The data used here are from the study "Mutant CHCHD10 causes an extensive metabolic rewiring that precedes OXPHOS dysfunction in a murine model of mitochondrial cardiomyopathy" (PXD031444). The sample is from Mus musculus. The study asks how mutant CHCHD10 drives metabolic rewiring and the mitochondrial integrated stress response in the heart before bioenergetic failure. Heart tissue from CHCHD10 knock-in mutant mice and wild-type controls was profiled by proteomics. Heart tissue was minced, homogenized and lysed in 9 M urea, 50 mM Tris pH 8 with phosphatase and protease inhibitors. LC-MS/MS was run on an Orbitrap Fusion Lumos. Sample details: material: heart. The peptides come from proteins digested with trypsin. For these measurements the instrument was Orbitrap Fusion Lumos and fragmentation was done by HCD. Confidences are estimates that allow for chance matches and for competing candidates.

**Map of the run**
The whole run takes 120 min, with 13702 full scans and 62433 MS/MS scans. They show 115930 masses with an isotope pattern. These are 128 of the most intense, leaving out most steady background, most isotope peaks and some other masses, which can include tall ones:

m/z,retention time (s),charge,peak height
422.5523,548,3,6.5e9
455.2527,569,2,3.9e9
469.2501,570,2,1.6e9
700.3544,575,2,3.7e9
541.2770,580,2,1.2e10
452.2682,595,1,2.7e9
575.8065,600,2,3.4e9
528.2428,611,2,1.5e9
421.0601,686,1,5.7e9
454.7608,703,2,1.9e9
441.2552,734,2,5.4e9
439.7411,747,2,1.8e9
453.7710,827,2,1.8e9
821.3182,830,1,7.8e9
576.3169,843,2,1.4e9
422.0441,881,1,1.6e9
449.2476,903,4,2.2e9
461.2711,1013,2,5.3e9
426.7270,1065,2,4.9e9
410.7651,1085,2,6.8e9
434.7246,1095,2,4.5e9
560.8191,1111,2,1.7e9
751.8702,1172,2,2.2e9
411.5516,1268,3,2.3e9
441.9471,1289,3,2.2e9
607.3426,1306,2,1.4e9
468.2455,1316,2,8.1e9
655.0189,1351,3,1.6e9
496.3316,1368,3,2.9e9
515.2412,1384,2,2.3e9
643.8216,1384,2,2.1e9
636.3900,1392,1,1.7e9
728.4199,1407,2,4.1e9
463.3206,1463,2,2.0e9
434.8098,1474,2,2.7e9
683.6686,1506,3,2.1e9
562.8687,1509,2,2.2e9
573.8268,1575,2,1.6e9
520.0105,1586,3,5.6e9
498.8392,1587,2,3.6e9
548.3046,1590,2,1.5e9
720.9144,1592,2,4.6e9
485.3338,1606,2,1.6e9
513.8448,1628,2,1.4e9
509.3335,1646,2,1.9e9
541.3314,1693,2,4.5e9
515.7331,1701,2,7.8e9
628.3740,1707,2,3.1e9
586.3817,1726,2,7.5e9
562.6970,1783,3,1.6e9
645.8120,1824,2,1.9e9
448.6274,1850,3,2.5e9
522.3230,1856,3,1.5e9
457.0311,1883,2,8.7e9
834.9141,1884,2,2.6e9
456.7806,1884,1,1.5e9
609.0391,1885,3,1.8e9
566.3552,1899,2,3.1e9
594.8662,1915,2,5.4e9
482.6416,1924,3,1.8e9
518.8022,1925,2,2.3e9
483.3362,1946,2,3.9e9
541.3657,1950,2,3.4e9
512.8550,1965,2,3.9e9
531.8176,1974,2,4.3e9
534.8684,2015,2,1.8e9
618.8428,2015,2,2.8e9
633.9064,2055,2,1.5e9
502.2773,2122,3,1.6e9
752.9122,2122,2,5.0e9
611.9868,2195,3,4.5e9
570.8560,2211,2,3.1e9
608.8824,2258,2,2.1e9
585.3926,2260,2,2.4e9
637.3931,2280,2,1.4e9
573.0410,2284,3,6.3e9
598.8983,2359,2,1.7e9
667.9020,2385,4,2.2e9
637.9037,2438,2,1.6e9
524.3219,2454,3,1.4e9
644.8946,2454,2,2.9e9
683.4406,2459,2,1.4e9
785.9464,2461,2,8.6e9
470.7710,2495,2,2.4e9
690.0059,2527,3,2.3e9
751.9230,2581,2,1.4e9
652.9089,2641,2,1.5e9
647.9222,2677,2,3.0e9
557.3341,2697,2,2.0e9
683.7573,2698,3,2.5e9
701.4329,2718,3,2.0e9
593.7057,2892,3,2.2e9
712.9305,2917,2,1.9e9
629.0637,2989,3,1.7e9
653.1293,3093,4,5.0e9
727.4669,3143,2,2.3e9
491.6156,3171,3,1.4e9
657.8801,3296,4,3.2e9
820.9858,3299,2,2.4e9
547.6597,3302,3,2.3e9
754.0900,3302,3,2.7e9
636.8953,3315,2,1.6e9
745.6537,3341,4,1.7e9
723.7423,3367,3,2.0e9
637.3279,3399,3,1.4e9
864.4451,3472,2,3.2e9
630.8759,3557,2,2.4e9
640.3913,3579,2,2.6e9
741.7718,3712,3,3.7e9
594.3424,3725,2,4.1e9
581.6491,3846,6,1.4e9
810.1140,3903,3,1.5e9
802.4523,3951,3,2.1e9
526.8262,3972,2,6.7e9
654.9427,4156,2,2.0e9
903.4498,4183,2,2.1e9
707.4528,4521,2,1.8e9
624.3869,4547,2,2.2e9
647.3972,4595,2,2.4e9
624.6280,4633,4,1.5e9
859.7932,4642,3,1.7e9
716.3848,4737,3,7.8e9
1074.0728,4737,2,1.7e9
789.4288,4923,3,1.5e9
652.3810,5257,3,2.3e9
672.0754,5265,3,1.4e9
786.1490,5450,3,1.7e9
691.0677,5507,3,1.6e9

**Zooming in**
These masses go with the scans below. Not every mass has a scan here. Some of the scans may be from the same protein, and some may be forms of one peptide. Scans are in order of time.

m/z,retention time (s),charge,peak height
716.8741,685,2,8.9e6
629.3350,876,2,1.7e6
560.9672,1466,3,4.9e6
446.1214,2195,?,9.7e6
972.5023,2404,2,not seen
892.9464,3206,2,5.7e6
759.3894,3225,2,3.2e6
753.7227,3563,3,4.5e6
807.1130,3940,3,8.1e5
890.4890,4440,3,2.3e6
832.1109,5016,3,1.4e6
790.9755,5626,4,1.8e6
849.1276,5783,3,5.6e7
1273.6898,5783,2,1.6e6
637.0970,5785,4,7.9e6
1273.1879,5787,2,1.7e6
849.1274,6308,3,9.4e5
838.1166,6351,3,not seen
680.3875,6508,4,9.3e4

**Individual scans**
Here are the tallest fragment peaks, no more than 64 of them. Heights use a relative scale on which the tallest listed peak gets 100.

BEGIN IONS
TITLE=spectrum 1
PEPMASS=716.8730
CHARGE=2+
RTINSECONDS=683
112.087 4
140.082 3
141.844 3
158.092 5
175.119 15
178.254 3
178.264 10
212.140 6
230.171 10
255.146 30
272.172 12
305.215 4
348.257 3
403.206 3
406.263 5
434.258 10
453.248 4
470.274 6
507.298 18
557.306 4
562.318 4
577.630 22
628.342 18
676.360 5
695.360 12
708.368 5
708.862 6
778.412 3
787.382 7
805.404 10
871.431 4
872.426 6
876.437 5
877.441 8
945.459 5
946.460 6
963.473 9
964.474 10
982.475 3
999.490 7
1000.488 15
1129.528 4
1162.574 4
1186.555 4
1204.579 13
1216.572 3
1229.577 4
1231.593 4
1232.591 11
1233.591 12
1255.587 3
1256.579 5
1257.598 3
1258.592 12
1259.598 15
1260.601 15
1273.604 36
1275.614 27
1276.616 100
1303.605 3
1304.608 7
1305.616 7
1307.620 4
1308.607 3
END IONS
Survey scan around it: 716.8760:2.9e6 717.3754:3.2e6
Possible identities: {"[+304.2071]-EQNEASPTPR": "99%"}
From: Tubulointerstitial nephritis antigen-like (Tinagl1, Q99JR5)
Fragment ions: y1 +R 175.12, y2 +P 272.17, y4 +PT 470.27, y5 +S 557.31, y6 +A 628.34, y8 +NE 871.43, y9 +Q 999.49, b1 +[+304.2071]-E 434.26, b2 +Q 562.32, b3 +N 676.36, b4 +E 805.40, b5 +A 876.44, b6 +S 963.47, y1-NH3 158.09, y2-NH3 255.15, y4-NH3 453.25, b6-H2O 945.46, a1 406.26, R-NH3 immonium 112.09, whole tag 305.22, b6 iso1 964.47

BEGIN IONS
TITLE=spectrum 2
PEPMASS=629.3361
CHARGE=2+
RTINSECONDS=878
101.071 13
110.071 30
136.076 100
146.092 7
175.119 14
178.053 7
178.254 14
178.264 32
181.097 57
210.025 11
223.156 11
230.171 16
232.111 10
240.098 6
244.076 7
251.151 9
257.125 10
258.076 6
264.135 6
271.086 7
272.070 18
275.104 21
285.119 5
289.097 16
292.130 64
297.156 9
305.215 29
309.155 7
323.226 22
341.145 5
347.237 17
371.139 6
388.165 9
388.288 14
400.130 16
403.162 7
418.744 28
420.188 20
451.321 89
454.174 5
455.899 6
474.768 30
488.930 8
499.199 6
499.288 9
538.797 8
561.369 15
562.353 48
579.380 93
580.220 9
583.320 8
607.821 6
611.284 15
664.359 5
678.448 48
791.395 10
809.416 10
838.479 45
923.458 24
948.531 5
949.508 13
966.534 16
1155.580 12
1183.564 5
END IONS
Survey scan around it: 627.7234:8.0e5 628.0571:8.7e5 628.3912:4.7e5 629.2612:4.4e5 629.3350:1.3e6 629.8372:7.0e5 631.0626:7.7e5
Possible identities: {"YQQC[+57.0215]VQK[+304.2071]": "99%"}
From: TP53-regulated inhibitor of apoptosis 1 (Triap1, Q9D8Z2)
Fragment ions: y1 +K[+304.2071] 451.32, y2 +Q 579.38, y3 +V 678.45, y4 +C[+57.0215] 838.48, y5 +Q 966.53, b2 +YQ 292.13, b3 +Q 420.19, b4 +C[+57.0215] 580.22, y2-H2O 561.37, y2-NH3 562.35, y5-NH3 949.51, b2-NH3 275.10, b3-NH3 403.16, a2 264.14, internal QQ 257.13, internal QC[+57.0215] 289.10, internal QC[+57.0215]V 388.17, Q immonium 101.07, Y immonium 136.08, whole tag 305.22

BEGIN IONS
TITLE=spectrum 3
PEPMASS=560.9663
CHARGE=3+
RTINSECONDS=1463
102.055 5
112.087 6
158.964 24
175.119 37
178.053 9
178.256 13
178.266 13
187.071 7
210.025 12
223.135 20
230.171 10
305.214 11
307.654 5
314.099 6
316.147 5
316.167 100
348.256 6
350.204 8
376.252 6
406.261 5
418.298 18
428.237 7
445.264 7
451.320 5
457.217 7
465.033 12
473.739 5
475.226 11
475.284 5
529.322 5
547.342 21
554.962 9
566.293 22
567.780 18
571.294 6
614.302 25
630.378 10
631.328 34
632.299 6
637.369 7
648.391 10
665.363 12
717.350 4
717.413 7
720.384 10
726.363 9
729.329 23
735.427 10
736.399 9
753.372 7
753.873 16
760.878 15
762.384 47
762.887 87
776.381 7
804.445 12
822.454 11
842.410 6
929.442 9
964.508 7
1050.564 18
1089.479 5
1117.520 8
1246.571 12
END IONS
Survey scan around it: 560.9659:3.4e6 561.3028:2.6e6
Possible identities: {"[+304.2071]-IETSSLDGENRR": "99%"}
From: Nidogen-2 (Nid2, O88322)
Fragment ions: y1 +R 175.12, y3 +NR 445.26, y3 2+ 223.14, y5 +GE 631.33, y5 2+ 316.17, y8 2+ +SLD 473.74, y10 2+ +TS 567.78, y11 2+ +E 632.30, b1 +[+304.2071]-I 418.30, b2 +E 547.34, b3 +T 648.39, b4 +S 735.43, b5 +S 822.45, b7 +LD 1050.56, y3-NH3 428.24, y5-NH3 614.30, y5-NH3 2+ 307.65, y6-NH3 729.33, y7-NH3 842.41, y8-NH3 929.44, y10-NH3 1117.52, y11-NH3 1246.57, b3-H2O 630.38, b4-H2O 717.41, b5-H2O 804.45, p-H2O 3+ 554.96, internal GE 187.07, internal GENR 457.22, E immonium 102.06, R-NH3 immonium 112.09, whole tag 305.21

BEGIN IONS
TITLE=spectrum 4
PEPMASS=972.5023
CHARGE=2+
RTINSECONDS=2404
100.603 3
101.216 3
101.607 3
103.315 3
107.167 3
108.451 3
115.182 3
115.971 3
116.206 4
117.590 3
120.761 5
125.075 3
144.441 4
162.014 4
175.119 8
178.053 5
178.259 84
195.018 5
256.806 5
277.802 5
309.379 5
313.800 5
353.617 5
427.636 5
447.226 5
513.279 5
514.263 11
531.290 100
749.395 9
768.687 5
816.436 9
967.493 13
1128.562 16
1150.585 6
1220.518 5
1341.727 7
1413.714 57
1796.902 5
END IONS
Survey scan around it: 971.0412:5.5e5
Possible identities: {"FALDNVRPATVGGDPSTAR": "90%"}
From: Nidogen-2 (Nid2, O88322)
Fragment ions: y1 +R 175.12, y5 531.29, y12 1128.56, y15 2+ +NVR 749.40, b4 447.23, b7 +NVR 816.44, b14 1413.71, y5-H2O 513.28, y5-NH3 514.26, b9-NH3 967.49

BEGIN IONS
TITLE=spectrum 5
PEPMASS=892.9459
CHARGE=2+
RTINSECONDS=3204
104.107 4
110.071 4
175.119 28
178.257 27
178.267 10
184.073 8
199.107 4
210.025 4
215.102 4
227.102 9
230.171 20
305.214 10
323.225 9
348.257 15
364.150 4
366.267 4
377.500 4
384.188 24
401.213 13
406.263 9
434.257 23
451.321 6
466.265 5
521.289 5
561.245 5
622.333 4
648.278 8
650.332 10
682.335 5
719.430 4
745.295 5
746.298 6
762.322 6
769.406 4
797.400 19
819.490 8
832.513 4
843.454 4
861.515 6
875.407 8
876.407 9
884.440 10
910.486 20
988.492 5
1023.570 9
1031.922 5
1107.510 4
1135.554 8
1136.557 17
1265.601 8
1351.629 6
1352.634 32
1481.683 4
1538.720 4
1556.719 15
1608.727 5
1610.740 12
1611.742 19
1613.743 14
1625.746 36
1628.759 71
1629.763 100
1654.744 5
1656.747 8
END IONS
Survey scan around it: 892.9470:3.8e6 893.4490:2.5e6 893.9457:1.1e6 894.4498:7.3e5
Possible identities: {"[+304.2071]-ESEFLLNSC[+57.0215]PER": "99%"}
From: IgG receptor FcRn large subunit p51 (Fcgrt, Q61559)
Fragment ions: y1 +R 175.12, y3 +PE 401.21, y4 +C[+57.0215] 561.25, y5 +S 648.28, y6 +N 762.32, y7 +L 875.41, y8 +L 988.49, y9 +F 1135.55, y11 +SE 1351.63, b1 +[+304.2071]-E 434.26, b2 +S 521.29, b3 +E 650.33, b4 +F 797.40, b5 +L 910.49, b6 +L 1023.57, y3-NH3 384.19, y6-NH3 745.30, a1 406.26, a3 622.33, a4 769.41, p-NH3 2+ 884.44, internal SEF 364.15, whole tag 305.21, y7 iso1 876.41

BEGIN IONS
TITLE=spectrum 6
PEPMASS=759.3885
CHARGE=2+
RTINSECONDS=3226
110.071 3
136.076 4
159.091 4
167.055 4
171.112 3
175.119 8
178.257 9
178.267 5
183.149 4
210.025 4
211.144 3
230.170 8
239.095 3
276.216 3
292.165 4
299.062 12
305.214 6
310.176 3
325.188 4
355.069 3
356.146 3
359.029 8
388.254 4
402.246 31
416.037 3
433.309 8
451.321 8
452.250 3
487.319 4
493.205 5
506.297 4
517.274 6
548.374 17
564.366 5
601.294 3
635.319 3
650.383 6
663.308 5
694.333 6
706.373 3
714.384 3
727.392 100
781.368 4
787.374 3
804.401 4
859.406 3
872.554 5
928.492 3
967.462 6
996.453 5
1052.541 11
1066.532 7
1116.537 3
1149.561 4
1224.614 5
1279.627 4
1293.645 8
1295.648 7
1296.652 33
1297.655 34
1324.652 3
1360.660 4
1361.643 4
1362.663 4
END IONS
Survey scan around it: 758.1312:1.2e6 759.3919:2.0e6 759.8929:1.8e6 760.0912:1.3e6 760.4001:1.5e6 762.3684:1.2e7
Possible identities: {"[+304.2071]-M[+15.9949]VYWTDVAGR": "90%"}
From: Nidogen-2 (Nid2, O88322)
Fragment ions: y1 +R 175.12, y4 +VAG 402.25, y5 +D 517.27, y7 +WT 804.40, y8 +Y 967.46, y9 +V 1066.53, b1 +[+304.2071]-M[+15.9949] 452.25, b3 +VY 714.38, b6 +WTD 1116.54, y6-NH3 601.29, y7-NH3 787.37, b2-CH4SO 487.32, b3-CH4SO 650.38, b6-CH4SO 1052.54, p-CH4SO 2+ 727.39, Y immonium 136.08, W immonium 159.09, whole tag 305.21

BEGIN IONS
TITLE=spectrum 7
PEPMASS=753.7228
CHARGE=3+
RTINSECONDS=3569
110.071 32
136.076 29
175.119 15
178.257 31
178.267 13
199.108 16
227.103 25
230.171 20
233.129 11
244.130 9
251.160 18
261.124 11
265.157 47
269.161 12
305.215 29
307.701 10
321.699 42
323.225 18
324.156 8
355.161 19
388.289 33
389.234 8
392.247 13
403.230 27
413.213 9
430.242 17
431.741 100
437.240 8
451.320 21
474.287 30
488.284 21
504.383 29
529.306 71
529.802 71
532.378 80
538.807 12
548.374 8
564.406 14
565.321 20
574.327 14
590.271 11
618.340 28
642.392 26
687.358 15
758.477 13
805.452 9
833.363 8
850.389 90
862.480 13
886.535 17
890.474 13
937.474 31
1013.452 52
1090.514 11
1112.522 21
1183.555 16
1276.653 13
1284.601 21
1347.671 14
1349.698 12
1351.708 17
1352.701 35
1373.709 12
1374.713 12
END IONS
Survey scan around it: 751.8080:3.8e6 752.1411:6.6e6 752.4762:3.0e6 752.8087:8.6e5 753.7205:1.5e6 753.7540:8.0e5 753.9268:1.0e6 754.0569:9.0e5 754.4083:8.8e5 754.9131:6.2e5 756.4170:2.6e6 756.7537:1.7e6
Possible identities: {"[+304.2071]-SHLYGITAVYPYC[+57.0215]PTGR": "99%"}
From: Nidogen-2 (Nid2, O88322)
Fragment ions: y1 +R 175.12, y4 +PTG 430.24, y5 +C[+57.0215] 590.27, y7 +PY 850.39, y8 +Y 1013.45, y9 +V 1112.52, y10 +A 1183.56, y11 +T 1284.60, b1 +[+304.2071]-S 392.25, b2 +H 529.31, b2 2+ 265.16, b3 +L 642.39, b3 2+ 321.70, b4 +Y 805.45, b4 2+ 403.23, b5 +G 862.48, b5 2+ 431.74, b6 2+ +I 488.28, b7 2+ +T 538.81, b8 2+ +A 574.33, y4-NH3 413.21, y7-NH3 833.36, b7-H2O 2+ 529.80, b8-H2O 2+ 565.32, internal PT 199.11, internal YP-CO 233.13, internal YP 261.12, H immonium 110.07, Y immonium 136.08, whole tag 305.22

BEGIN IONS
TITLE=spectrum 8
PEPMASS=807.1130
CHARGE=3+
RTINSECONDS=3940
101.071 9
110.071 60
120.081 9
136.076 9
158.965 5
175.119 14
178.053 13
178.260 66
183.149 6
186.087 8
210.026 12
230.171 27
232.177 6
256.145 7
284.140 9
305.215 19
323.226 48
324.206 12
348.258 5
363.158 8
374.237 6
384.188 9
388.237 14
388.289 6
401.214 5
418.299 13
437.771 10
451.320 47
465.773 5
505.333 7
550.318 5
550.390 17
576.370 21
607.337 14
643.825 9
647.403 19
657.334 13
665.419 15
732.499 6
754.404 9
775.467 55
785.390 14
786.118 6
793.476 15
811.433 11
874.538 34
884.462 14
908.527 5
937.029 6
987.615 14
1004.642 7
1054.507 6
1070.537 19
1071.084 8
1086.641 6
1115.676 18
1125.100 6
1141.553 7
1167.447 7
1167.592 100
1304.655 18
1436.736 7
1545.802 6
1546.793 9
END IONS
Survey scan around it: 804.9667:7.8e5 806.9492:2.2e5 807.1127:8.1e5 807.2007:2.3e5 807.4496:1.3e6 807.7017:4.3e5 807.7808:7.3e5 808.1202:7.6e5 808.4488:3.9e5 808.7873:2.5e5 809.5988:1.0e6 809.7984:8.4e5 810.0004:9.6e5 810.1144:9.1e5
Possible identities: {"[+304.2071]-LSAAQVLQHPWVQGQAPER": "99%"}
From: MAP kinase-interacting serine/threonine-protein kinase 1 (Mknk1, O08605)
Fragment ions: y1 +R 175.12, y3 +PE 401.21, y6 +GQA 657.33, y7 +Q 785.39, y8 +V 884.46, y9 +W 1070.54, y10 +P 1167.59, y11 +H 1304.66, y13 +LQ 1545.80, b1 +[+304.2071]-L 418.30, b2 +S 505.33, b3 +A 576.37, b4 +A 647.40, b5 +Q 775.47, b6 +V 874.54, b7 +L 987.62, b8 +Q 1115.68, y3-NH3 384.19, y11-H2O 2+ 643.83, internal QG 186.09, internal PW-CO 256.15, internal PW 284.14, Q immonium 101.07, H immonium 110.07, whole tag 305.22, y13 iso1 1546.79

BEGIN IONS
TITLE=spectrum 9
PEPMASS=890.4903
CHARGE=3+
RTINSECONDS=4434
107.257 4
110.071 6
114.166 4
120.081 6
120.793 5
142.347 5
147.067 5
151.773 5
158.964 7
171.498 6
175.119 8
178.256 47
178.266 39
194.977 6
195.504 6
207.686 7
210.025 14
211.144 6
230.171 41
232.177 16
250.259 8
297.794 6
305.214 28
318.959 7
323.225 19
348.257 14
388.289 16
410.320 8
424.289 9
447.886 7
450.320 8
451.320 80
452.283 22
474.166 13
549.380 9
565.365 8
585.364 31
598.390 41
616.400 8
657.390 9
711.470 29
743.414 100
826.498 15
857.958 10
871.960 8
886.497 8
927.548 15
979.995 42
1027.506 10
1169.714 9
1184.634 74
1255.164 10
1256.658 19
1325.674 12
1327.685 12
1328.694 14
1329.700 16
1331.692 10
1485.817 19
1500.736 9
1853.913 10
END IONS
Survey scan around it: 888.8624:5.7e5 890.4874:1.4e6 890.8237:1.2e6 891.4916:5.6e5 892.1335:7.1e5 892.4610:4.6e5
Possible identities: {"[+304.2071]-FLK[+304.2071]GDGSGDPC[+57.0215]TDLFK[+304.2071]": "99%"}
From: TP53-regulated inhibitor of apoptosis 1 (Triap1, Q9D8Z2)
Fragment ions: y1 +K[+304.2071] 451.32, y2 +F 598.39, y3 +L 711.47, y4 +D 826.50, y5 +T 927.55, y7 +PC[+57.0215] 1184.63, y11 1500.74, b1 +[+304.2071]-F 452.28, b2 +L 565.37, b5 +K[+304.2071]GD 1169.71, b5 2+ 585.36, b7 2+ +GS 657.39, b9 +GD 1485.82, b9 2+ 743.41, b11 2+ +PC[+57.0215] 871.96, b13 2+ +TD 980.00, a1 424.29, internal DPC[+57.0215]T 474.17, F immonium 120.08, whole tag 305.21

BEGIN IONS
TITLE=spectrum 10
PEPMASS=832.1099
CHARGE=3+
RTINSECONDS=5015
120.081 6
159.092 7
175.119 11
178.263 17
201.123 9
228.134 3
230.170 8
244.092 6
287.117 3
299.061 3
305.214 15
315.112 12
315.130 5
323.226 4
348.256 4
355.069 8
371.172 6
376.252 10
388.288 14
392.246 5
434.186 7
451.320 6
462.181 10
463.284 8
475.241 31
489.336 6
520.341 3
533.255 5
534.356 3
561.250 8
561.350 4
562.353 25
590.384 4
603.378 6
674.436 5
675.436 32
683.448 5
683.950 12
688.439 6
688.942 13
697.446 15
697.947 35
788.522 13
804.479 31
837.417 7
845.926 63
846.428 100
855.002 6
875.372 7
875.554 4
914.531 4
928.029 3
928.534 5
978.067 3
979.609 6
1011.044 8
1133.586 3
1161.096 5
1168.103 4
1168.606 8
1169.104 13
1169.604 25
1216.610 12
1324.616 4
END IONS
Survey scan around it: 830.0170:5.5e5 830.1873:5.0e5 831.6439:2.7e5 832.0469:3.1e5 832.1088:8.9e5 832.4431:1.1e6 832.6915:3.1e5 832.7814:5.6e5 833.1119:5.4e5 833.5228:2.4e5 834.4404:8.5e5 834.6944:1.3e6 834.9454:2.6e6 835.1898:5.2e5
Possible identities: {"[+304.2071]-AITVDPIRGNLYWTDWNR": "90%"}
From: Nidogen-2 (Nid2, O88322)
Fragment ions: y1 +R 175.12, y3 +WN 475.24, y10 1324.62, y13 2+ +PIR 845.93, b1 +[+304.2071]-A 376.25, b2 +I 489.34, b3 +T 590.38, b5 +VD 804.48, y13-NH3 2+ 837.42, a1 348.26, W immonium 159.09, whole tag 305.21, y13 2+ iso1 846.43

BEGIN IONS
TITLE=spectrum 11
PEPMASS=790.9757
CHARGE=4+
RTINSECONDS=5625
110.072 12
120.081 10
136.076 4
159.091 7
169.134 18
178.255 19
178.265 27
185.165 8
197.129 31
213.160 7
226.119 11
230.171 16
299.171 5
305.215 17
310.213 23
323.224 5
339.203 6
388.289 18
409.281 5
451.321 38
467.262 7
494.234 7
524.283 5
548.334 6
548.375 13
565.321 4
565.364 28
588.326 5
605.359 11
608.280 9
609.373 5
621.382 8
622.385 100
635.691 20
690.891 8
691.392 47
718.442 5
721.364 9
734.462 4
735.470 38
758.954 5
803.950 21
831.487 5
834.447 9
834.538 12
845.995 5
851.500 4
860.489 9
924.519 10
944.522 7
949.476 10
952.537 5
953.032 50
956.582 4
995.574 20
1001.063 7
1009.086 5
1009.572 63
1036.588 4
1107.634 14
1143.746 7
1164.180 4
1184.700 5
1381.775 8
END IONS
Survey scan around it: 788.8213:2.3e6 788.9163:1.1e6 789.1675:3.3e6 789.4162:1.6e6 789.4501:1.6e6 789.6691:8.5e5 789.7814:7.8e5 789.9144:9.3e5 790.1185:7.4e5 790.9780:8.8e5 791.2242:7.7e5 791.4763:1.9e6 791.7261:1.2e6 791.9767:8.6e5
Possible identities: unknown

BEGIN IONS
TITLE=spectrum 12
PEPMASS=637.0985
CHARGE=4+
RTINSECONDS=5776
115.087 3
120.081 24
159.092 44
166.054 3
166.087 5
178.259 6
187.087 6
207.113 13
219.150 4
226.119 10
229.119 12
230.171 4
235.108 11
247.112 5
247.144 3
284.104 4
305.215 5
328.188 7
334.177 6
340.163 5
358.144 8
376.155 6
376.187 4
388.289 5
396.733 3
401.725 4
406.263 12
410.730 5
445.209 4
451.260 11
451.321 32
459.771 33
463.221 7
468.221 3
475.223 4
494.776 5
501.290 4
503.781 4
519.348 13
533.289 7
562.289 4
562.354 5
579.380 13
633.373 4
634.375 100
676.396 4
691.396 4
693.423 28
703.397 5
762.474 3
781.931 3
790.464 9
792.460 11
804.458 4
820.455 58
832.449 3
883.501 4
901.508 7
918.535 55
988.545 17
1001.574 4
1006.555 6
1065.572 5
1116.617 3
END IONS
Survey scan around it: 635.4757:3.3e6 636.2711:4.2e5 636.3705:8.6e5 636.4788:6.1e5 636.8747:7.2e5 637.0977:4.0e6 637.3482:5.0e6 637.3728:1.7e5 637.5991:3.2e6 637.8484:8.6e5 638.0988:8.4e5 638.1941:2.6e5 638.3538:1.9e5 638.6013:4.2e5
Possible identities: {"[+304.2071]-TIDWVSFVEVM[+15.9949]PQNQK[+304.2071]": "99%"}
From: ATP synthase peripheral stalk subunit d, mitochondrial (Atp5pd, Q9DCX2)
Fragment ions: y1 +K[+304.2071] 451.32, y2 +Q 579.38, y3 +N 693.42, y5 +PQ 918.54, y5 2+ 459.77, y6 +M[+15.9949] 1065.57, y6 2+ 533.29, b1 +[+304.2071]-T 406.26, b2 +I 519.35, b3 +D 634.38, b4 +W 820.46, b6 +VS 1006.56, y2-NH3 562.35, y3-NH3 676.40, y4-NH3 804.46, y5-NH3 2+ 451.26, y6-CH4SO 1001.57, y6-CH4SO 2+ 501.29, b5-H2O 901.51, b6-H2O 988.55, a4 792.46, internal SF-CO 207.11, internal FV-CO 219.15, internal PQ 226.12, internal ID 229.12, internal SF 235.11, internal VM[+15.9949] 247.11, internal FV 247.14, internal VEV 328.19, internal VSF 334.18, internal PQN 340.16, internal EVM[+15.9949]-H2O 358.14, internal EVM[+15.9949] 376.16, internal FVE 376.19, internal SFVE 463.22, internal PQNQ 468.22, internal VEVM[+15.9949] 475.22, F immonium 120.08, W immonium 159.09, whole tag 305.22

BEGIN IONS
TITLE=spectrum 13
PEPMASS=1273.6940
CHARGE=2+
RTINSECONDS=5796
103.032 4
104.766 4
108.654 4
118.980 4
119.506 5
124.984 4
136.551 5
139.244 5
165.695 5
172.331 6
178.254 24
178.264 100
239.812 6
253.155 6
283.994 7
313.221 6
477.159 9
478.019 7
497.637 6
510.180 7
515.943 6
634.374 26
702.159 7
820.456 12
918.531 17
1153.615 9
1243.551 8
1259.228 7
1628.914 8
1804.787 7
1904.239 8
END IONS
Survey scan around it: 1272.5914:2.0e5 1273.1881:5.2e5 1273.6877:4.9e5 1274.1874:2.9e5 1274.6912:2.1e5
Possible identities: {"[+304.2071]-TIDWVSFVEVM[+15.9949]PQNQK[+304.2071] isolated at M+1": "80%", "anything else": "20%"}
From: ATP synthase peripheral stalk subunit d, mitochondrial (Atp5pd, Q9DCX2), if the peptide is right
Fragment ions: y5 918.53, b3 +[+304.2071]-TID 634.37, b4 +W 820.46, b7 +VSF 1153.62

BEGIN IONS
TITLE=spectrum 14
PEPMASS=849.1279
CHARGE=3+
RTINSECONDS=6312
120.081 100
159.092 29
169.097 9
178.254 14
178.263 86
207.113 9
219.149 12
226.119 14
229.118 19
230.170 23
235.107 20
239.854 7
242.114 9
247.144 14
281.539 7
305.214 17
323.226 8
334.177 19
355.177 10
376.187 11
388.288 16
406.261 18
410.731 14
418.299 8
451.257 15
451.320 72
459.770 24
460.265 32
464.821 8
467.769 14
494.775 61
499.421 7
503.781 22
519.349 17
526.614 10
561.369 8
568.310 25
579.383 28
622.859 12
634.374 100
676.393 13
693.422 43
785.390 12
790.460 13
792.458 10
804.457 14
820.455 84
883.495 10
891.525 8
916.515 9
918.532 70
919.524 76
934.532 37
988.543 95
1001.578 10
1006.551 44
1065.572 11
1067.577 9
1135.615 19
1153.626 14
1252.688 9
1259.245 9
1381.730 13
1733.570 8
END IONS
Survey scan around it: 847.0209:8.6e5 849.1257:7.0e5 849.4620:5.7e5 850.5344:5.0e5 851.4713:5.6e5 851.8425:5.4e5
Same neutral mass as scan 12, at another charge, but 9 min later. The peaks in common include that scan's b4, b6, y1, y2, y3, y5, y5 2+ and y6.
Possible identities: {"[+304.2071]-TIDWVSFVEVM[+15.9949]PQNQK[+304.2071]": "99%"}
From: ATP synthase peripheral stalk subunit d, mitochondrial (Atp5pd, Q9DCX2)
Fragment ions: y1 +K[+304.2071] 451.32, y2 +Q 579.38, y3 +N 693.42, y5 +PQ 918.53, y5 2+ 459.77, y6 +M[+15.9949] 1065.57, b1 +[+304.2071]-T 406.26, b2 +I 519.35, b3 +D 634.37, b4 +W 820.46, b5 +V 919.52, b6 +S 1006.55, b7 +F 1153.63, b8 +V 1252.69, b9 +E 1381.73, y2-H2O 561.37, y3-NH3 676.39, y4-NH3 804.46, y5-NH3 2+ 451.26, b6-H2O 988.54, b7-H2O 1135.62, a4 792.46, a5 891.53, internal SF-CO 207.11, internal FV-CO 219.15, internal PQ 226.12, internal ID 229.12, internal SF 235.11, internal FV 247.14, internal VSF 334.18, internal FVE 376.19, F immonium 120.08, W immonium 159.09, whole tag 305.21

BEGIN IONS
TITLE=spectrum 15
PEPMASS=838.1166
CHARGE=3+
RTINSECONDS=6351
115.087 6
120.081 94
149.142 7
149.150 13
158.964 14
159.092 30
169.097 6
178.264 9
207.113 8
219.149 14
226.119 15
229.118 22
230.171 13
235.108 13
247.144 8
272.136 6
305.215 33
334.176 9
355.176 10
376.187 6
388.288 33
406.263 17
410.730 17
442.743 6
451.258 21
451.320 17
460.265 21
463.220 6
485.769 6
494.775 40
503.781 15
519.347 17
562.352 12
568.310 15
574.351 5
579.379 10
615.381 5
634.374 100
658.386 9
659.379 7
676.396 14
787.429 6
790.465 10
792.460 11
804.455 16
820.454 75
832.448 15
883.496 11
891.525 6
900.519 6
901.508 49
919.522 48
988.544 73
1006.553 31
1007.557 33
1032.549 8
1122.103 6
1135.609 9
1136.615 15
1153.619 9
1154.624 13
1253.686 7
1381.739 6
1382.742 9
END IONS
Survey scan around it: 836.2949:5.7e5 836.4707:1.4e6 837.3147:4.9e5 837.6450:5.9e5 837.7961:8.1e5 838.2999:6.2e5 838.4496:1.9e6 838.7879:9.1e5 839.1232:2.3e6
Relative to scan 14, the neutral mass is about 33.03 Da lighter. Recurring here: that scan's b3, b4, b5, b6, b7, b9, y1 and y2. Shifted by that mass: that scan's y6 to 1032.55.
Possible identities: {"[+304.2071]-TIDWVSFVEVMPQN[-17.0265]QK[+304.2071]": "70%", "anything else": "30%"}
From: ATP synthase peripheral stalk subunit d, mitochondrial (Atp5pd, Q9DCX2), if the peptide is right
Fragment ions: y1 +K[+304.2071] 451.32, y2 +Q 579.38, y3 +N[-17.0265] 676.40, y4 +Q 804.46, y5 +P 901.51, y5 2+ 451.26, y6 +M 1032.55, b1 +[+304.2071]-T 406.26, b2 +I 519.35, b3 +D 634.37, b4 +W 820.45, b5 +V 919.52, b6 +S 1006.55, b7 +F 1153.62, b9 +VE 1381.74, y2-NH3 562.35, y3-H2O 658.39, y4-NH3 787.43, y5-NH3 2+ 442.74, b6-H2O 988.54, b7-H2O 1135.61, a4 792.46, a5 891.53, p-NH3 3+ 832.45, internal SF-CO 207.11, internal FV-CO 219.15, internal PQ 226.12, internal ID 229.12, internal SF 235.11, internal FV 247.14, internal VSF 334.18, internal FVE 376.19, internal SFVE 463.22, F immonium 120.08, W immonium 159.09, whole tag 305.22, b6 iso1 1007.56, b9 iso1 1382.74

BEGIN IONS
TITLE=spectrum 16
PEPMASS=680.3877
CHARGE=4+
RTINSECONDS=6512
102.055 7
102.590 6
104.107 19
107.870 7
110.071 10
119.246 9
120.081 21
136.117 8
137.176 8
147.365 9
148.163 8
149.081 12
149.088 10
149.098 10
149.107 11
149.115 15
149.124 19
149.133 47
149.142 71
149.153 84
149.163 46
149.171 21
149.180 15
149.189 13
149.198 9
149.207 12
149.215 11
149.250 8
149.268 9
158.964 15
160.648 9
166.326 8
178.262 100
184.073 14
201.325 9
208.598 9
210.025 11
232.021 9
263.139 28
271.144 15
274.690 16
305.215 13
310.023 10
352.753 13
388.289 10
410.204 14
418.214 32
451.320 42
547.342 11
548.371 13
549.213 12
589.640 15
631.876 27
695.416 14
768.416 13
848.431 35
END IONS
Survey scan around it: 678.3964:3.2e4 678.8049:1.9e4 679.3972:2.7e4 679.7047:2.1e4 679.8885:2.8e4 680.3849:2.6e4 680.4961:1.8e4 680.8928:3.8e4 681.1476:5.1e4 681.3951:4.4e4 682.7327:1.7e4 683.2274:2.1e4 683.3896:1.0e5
Possible identities: none found

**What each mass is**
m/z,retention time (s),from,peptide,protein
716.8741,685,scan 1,[+304.2071]-EQNEASPTPR,Tinagl1
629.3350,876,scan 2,YQQC[+57.0215]VQK[+304.2071],Triap1
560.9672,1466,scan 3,[+304.2071]-IETSSLDGENRR,Nid2
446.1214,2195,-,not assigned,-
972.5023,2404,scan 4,FALDNVRPATVGGDPSTAR,Nid2
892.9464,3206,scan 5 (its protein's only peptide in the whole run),[+304.2071]-ESEFLLNSC[+57.0215]PER,Fcgrt (rests on one peptide)
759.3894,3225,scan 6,[+304.2071]-M[+15.9949]VYWTDVAGR,Nid2
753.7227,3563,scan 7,[+304.2071]-SHLYGITAVYPYC[+57.0215]PTGR,Nid2
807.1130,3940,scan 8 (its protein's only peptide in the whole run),[+304.2071]-LSAAQVLQHPWVQGQAPER,Mknk1 (rests on one peptide)
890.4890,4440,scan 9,[+304.2071]-FLK[+304.2071]GDGSGDPC[+57.0215]TDLFK[+304.2071],Triap1
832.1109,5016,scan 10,[+304.2071]-AITVDPIRGNLYWTDWNR,Nid2
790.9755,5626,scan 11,not assigned,-
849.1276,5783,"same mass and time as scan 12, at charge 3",[+304.2071]-TIDWVSFVEVM[+15.9949]PQNQK[+304.2071],Atp5pd
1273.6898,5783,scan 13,[+304.2071]-TIDWVSFVEVM[+15.9949]PQNQK[+304.2071] isolated at M+1 (uncertain),"Atp5pd, if the peptide is right"
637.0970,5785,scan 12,[+304.2071]-TIDWVSFVEVM[+15.9949]PQNQK[+304.2071],Atp5pd
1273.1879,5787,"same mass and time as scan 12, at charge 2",[+304.2071]-TIDWVSFVEVM[+15.9949]PQNQK[+304.2071],Atp5pd
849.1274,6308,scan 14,[+304.2071]-TIDWVSFVEVM[+15.9949]PQNQK[+304.2071],Atp5pd
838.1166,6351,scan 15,[+304.2071]-TIDWVSFVEVMPQN[-17.0265]QK[+304.2071] (uncertain),"Atp5pd, if the peptide is right"
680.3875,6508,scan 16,not assigned,-

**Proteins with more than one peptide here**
- Scans 2 and 9: 2 peptides of TP53-regulated inhibitor of apoptosis 1 (Triap1, Q9D8Z2). These scans cover residues 27-42 and 44-50 of its 76 residues.
- Scans 3, 4, 6, 7 and 10: 5 peptides of Nidogen-2 (Nid2, O88322). These scans cover residues 275-293, 1183-1192, 1261-1278, 1283-1294 and 1386-1402 of its 1403 residues.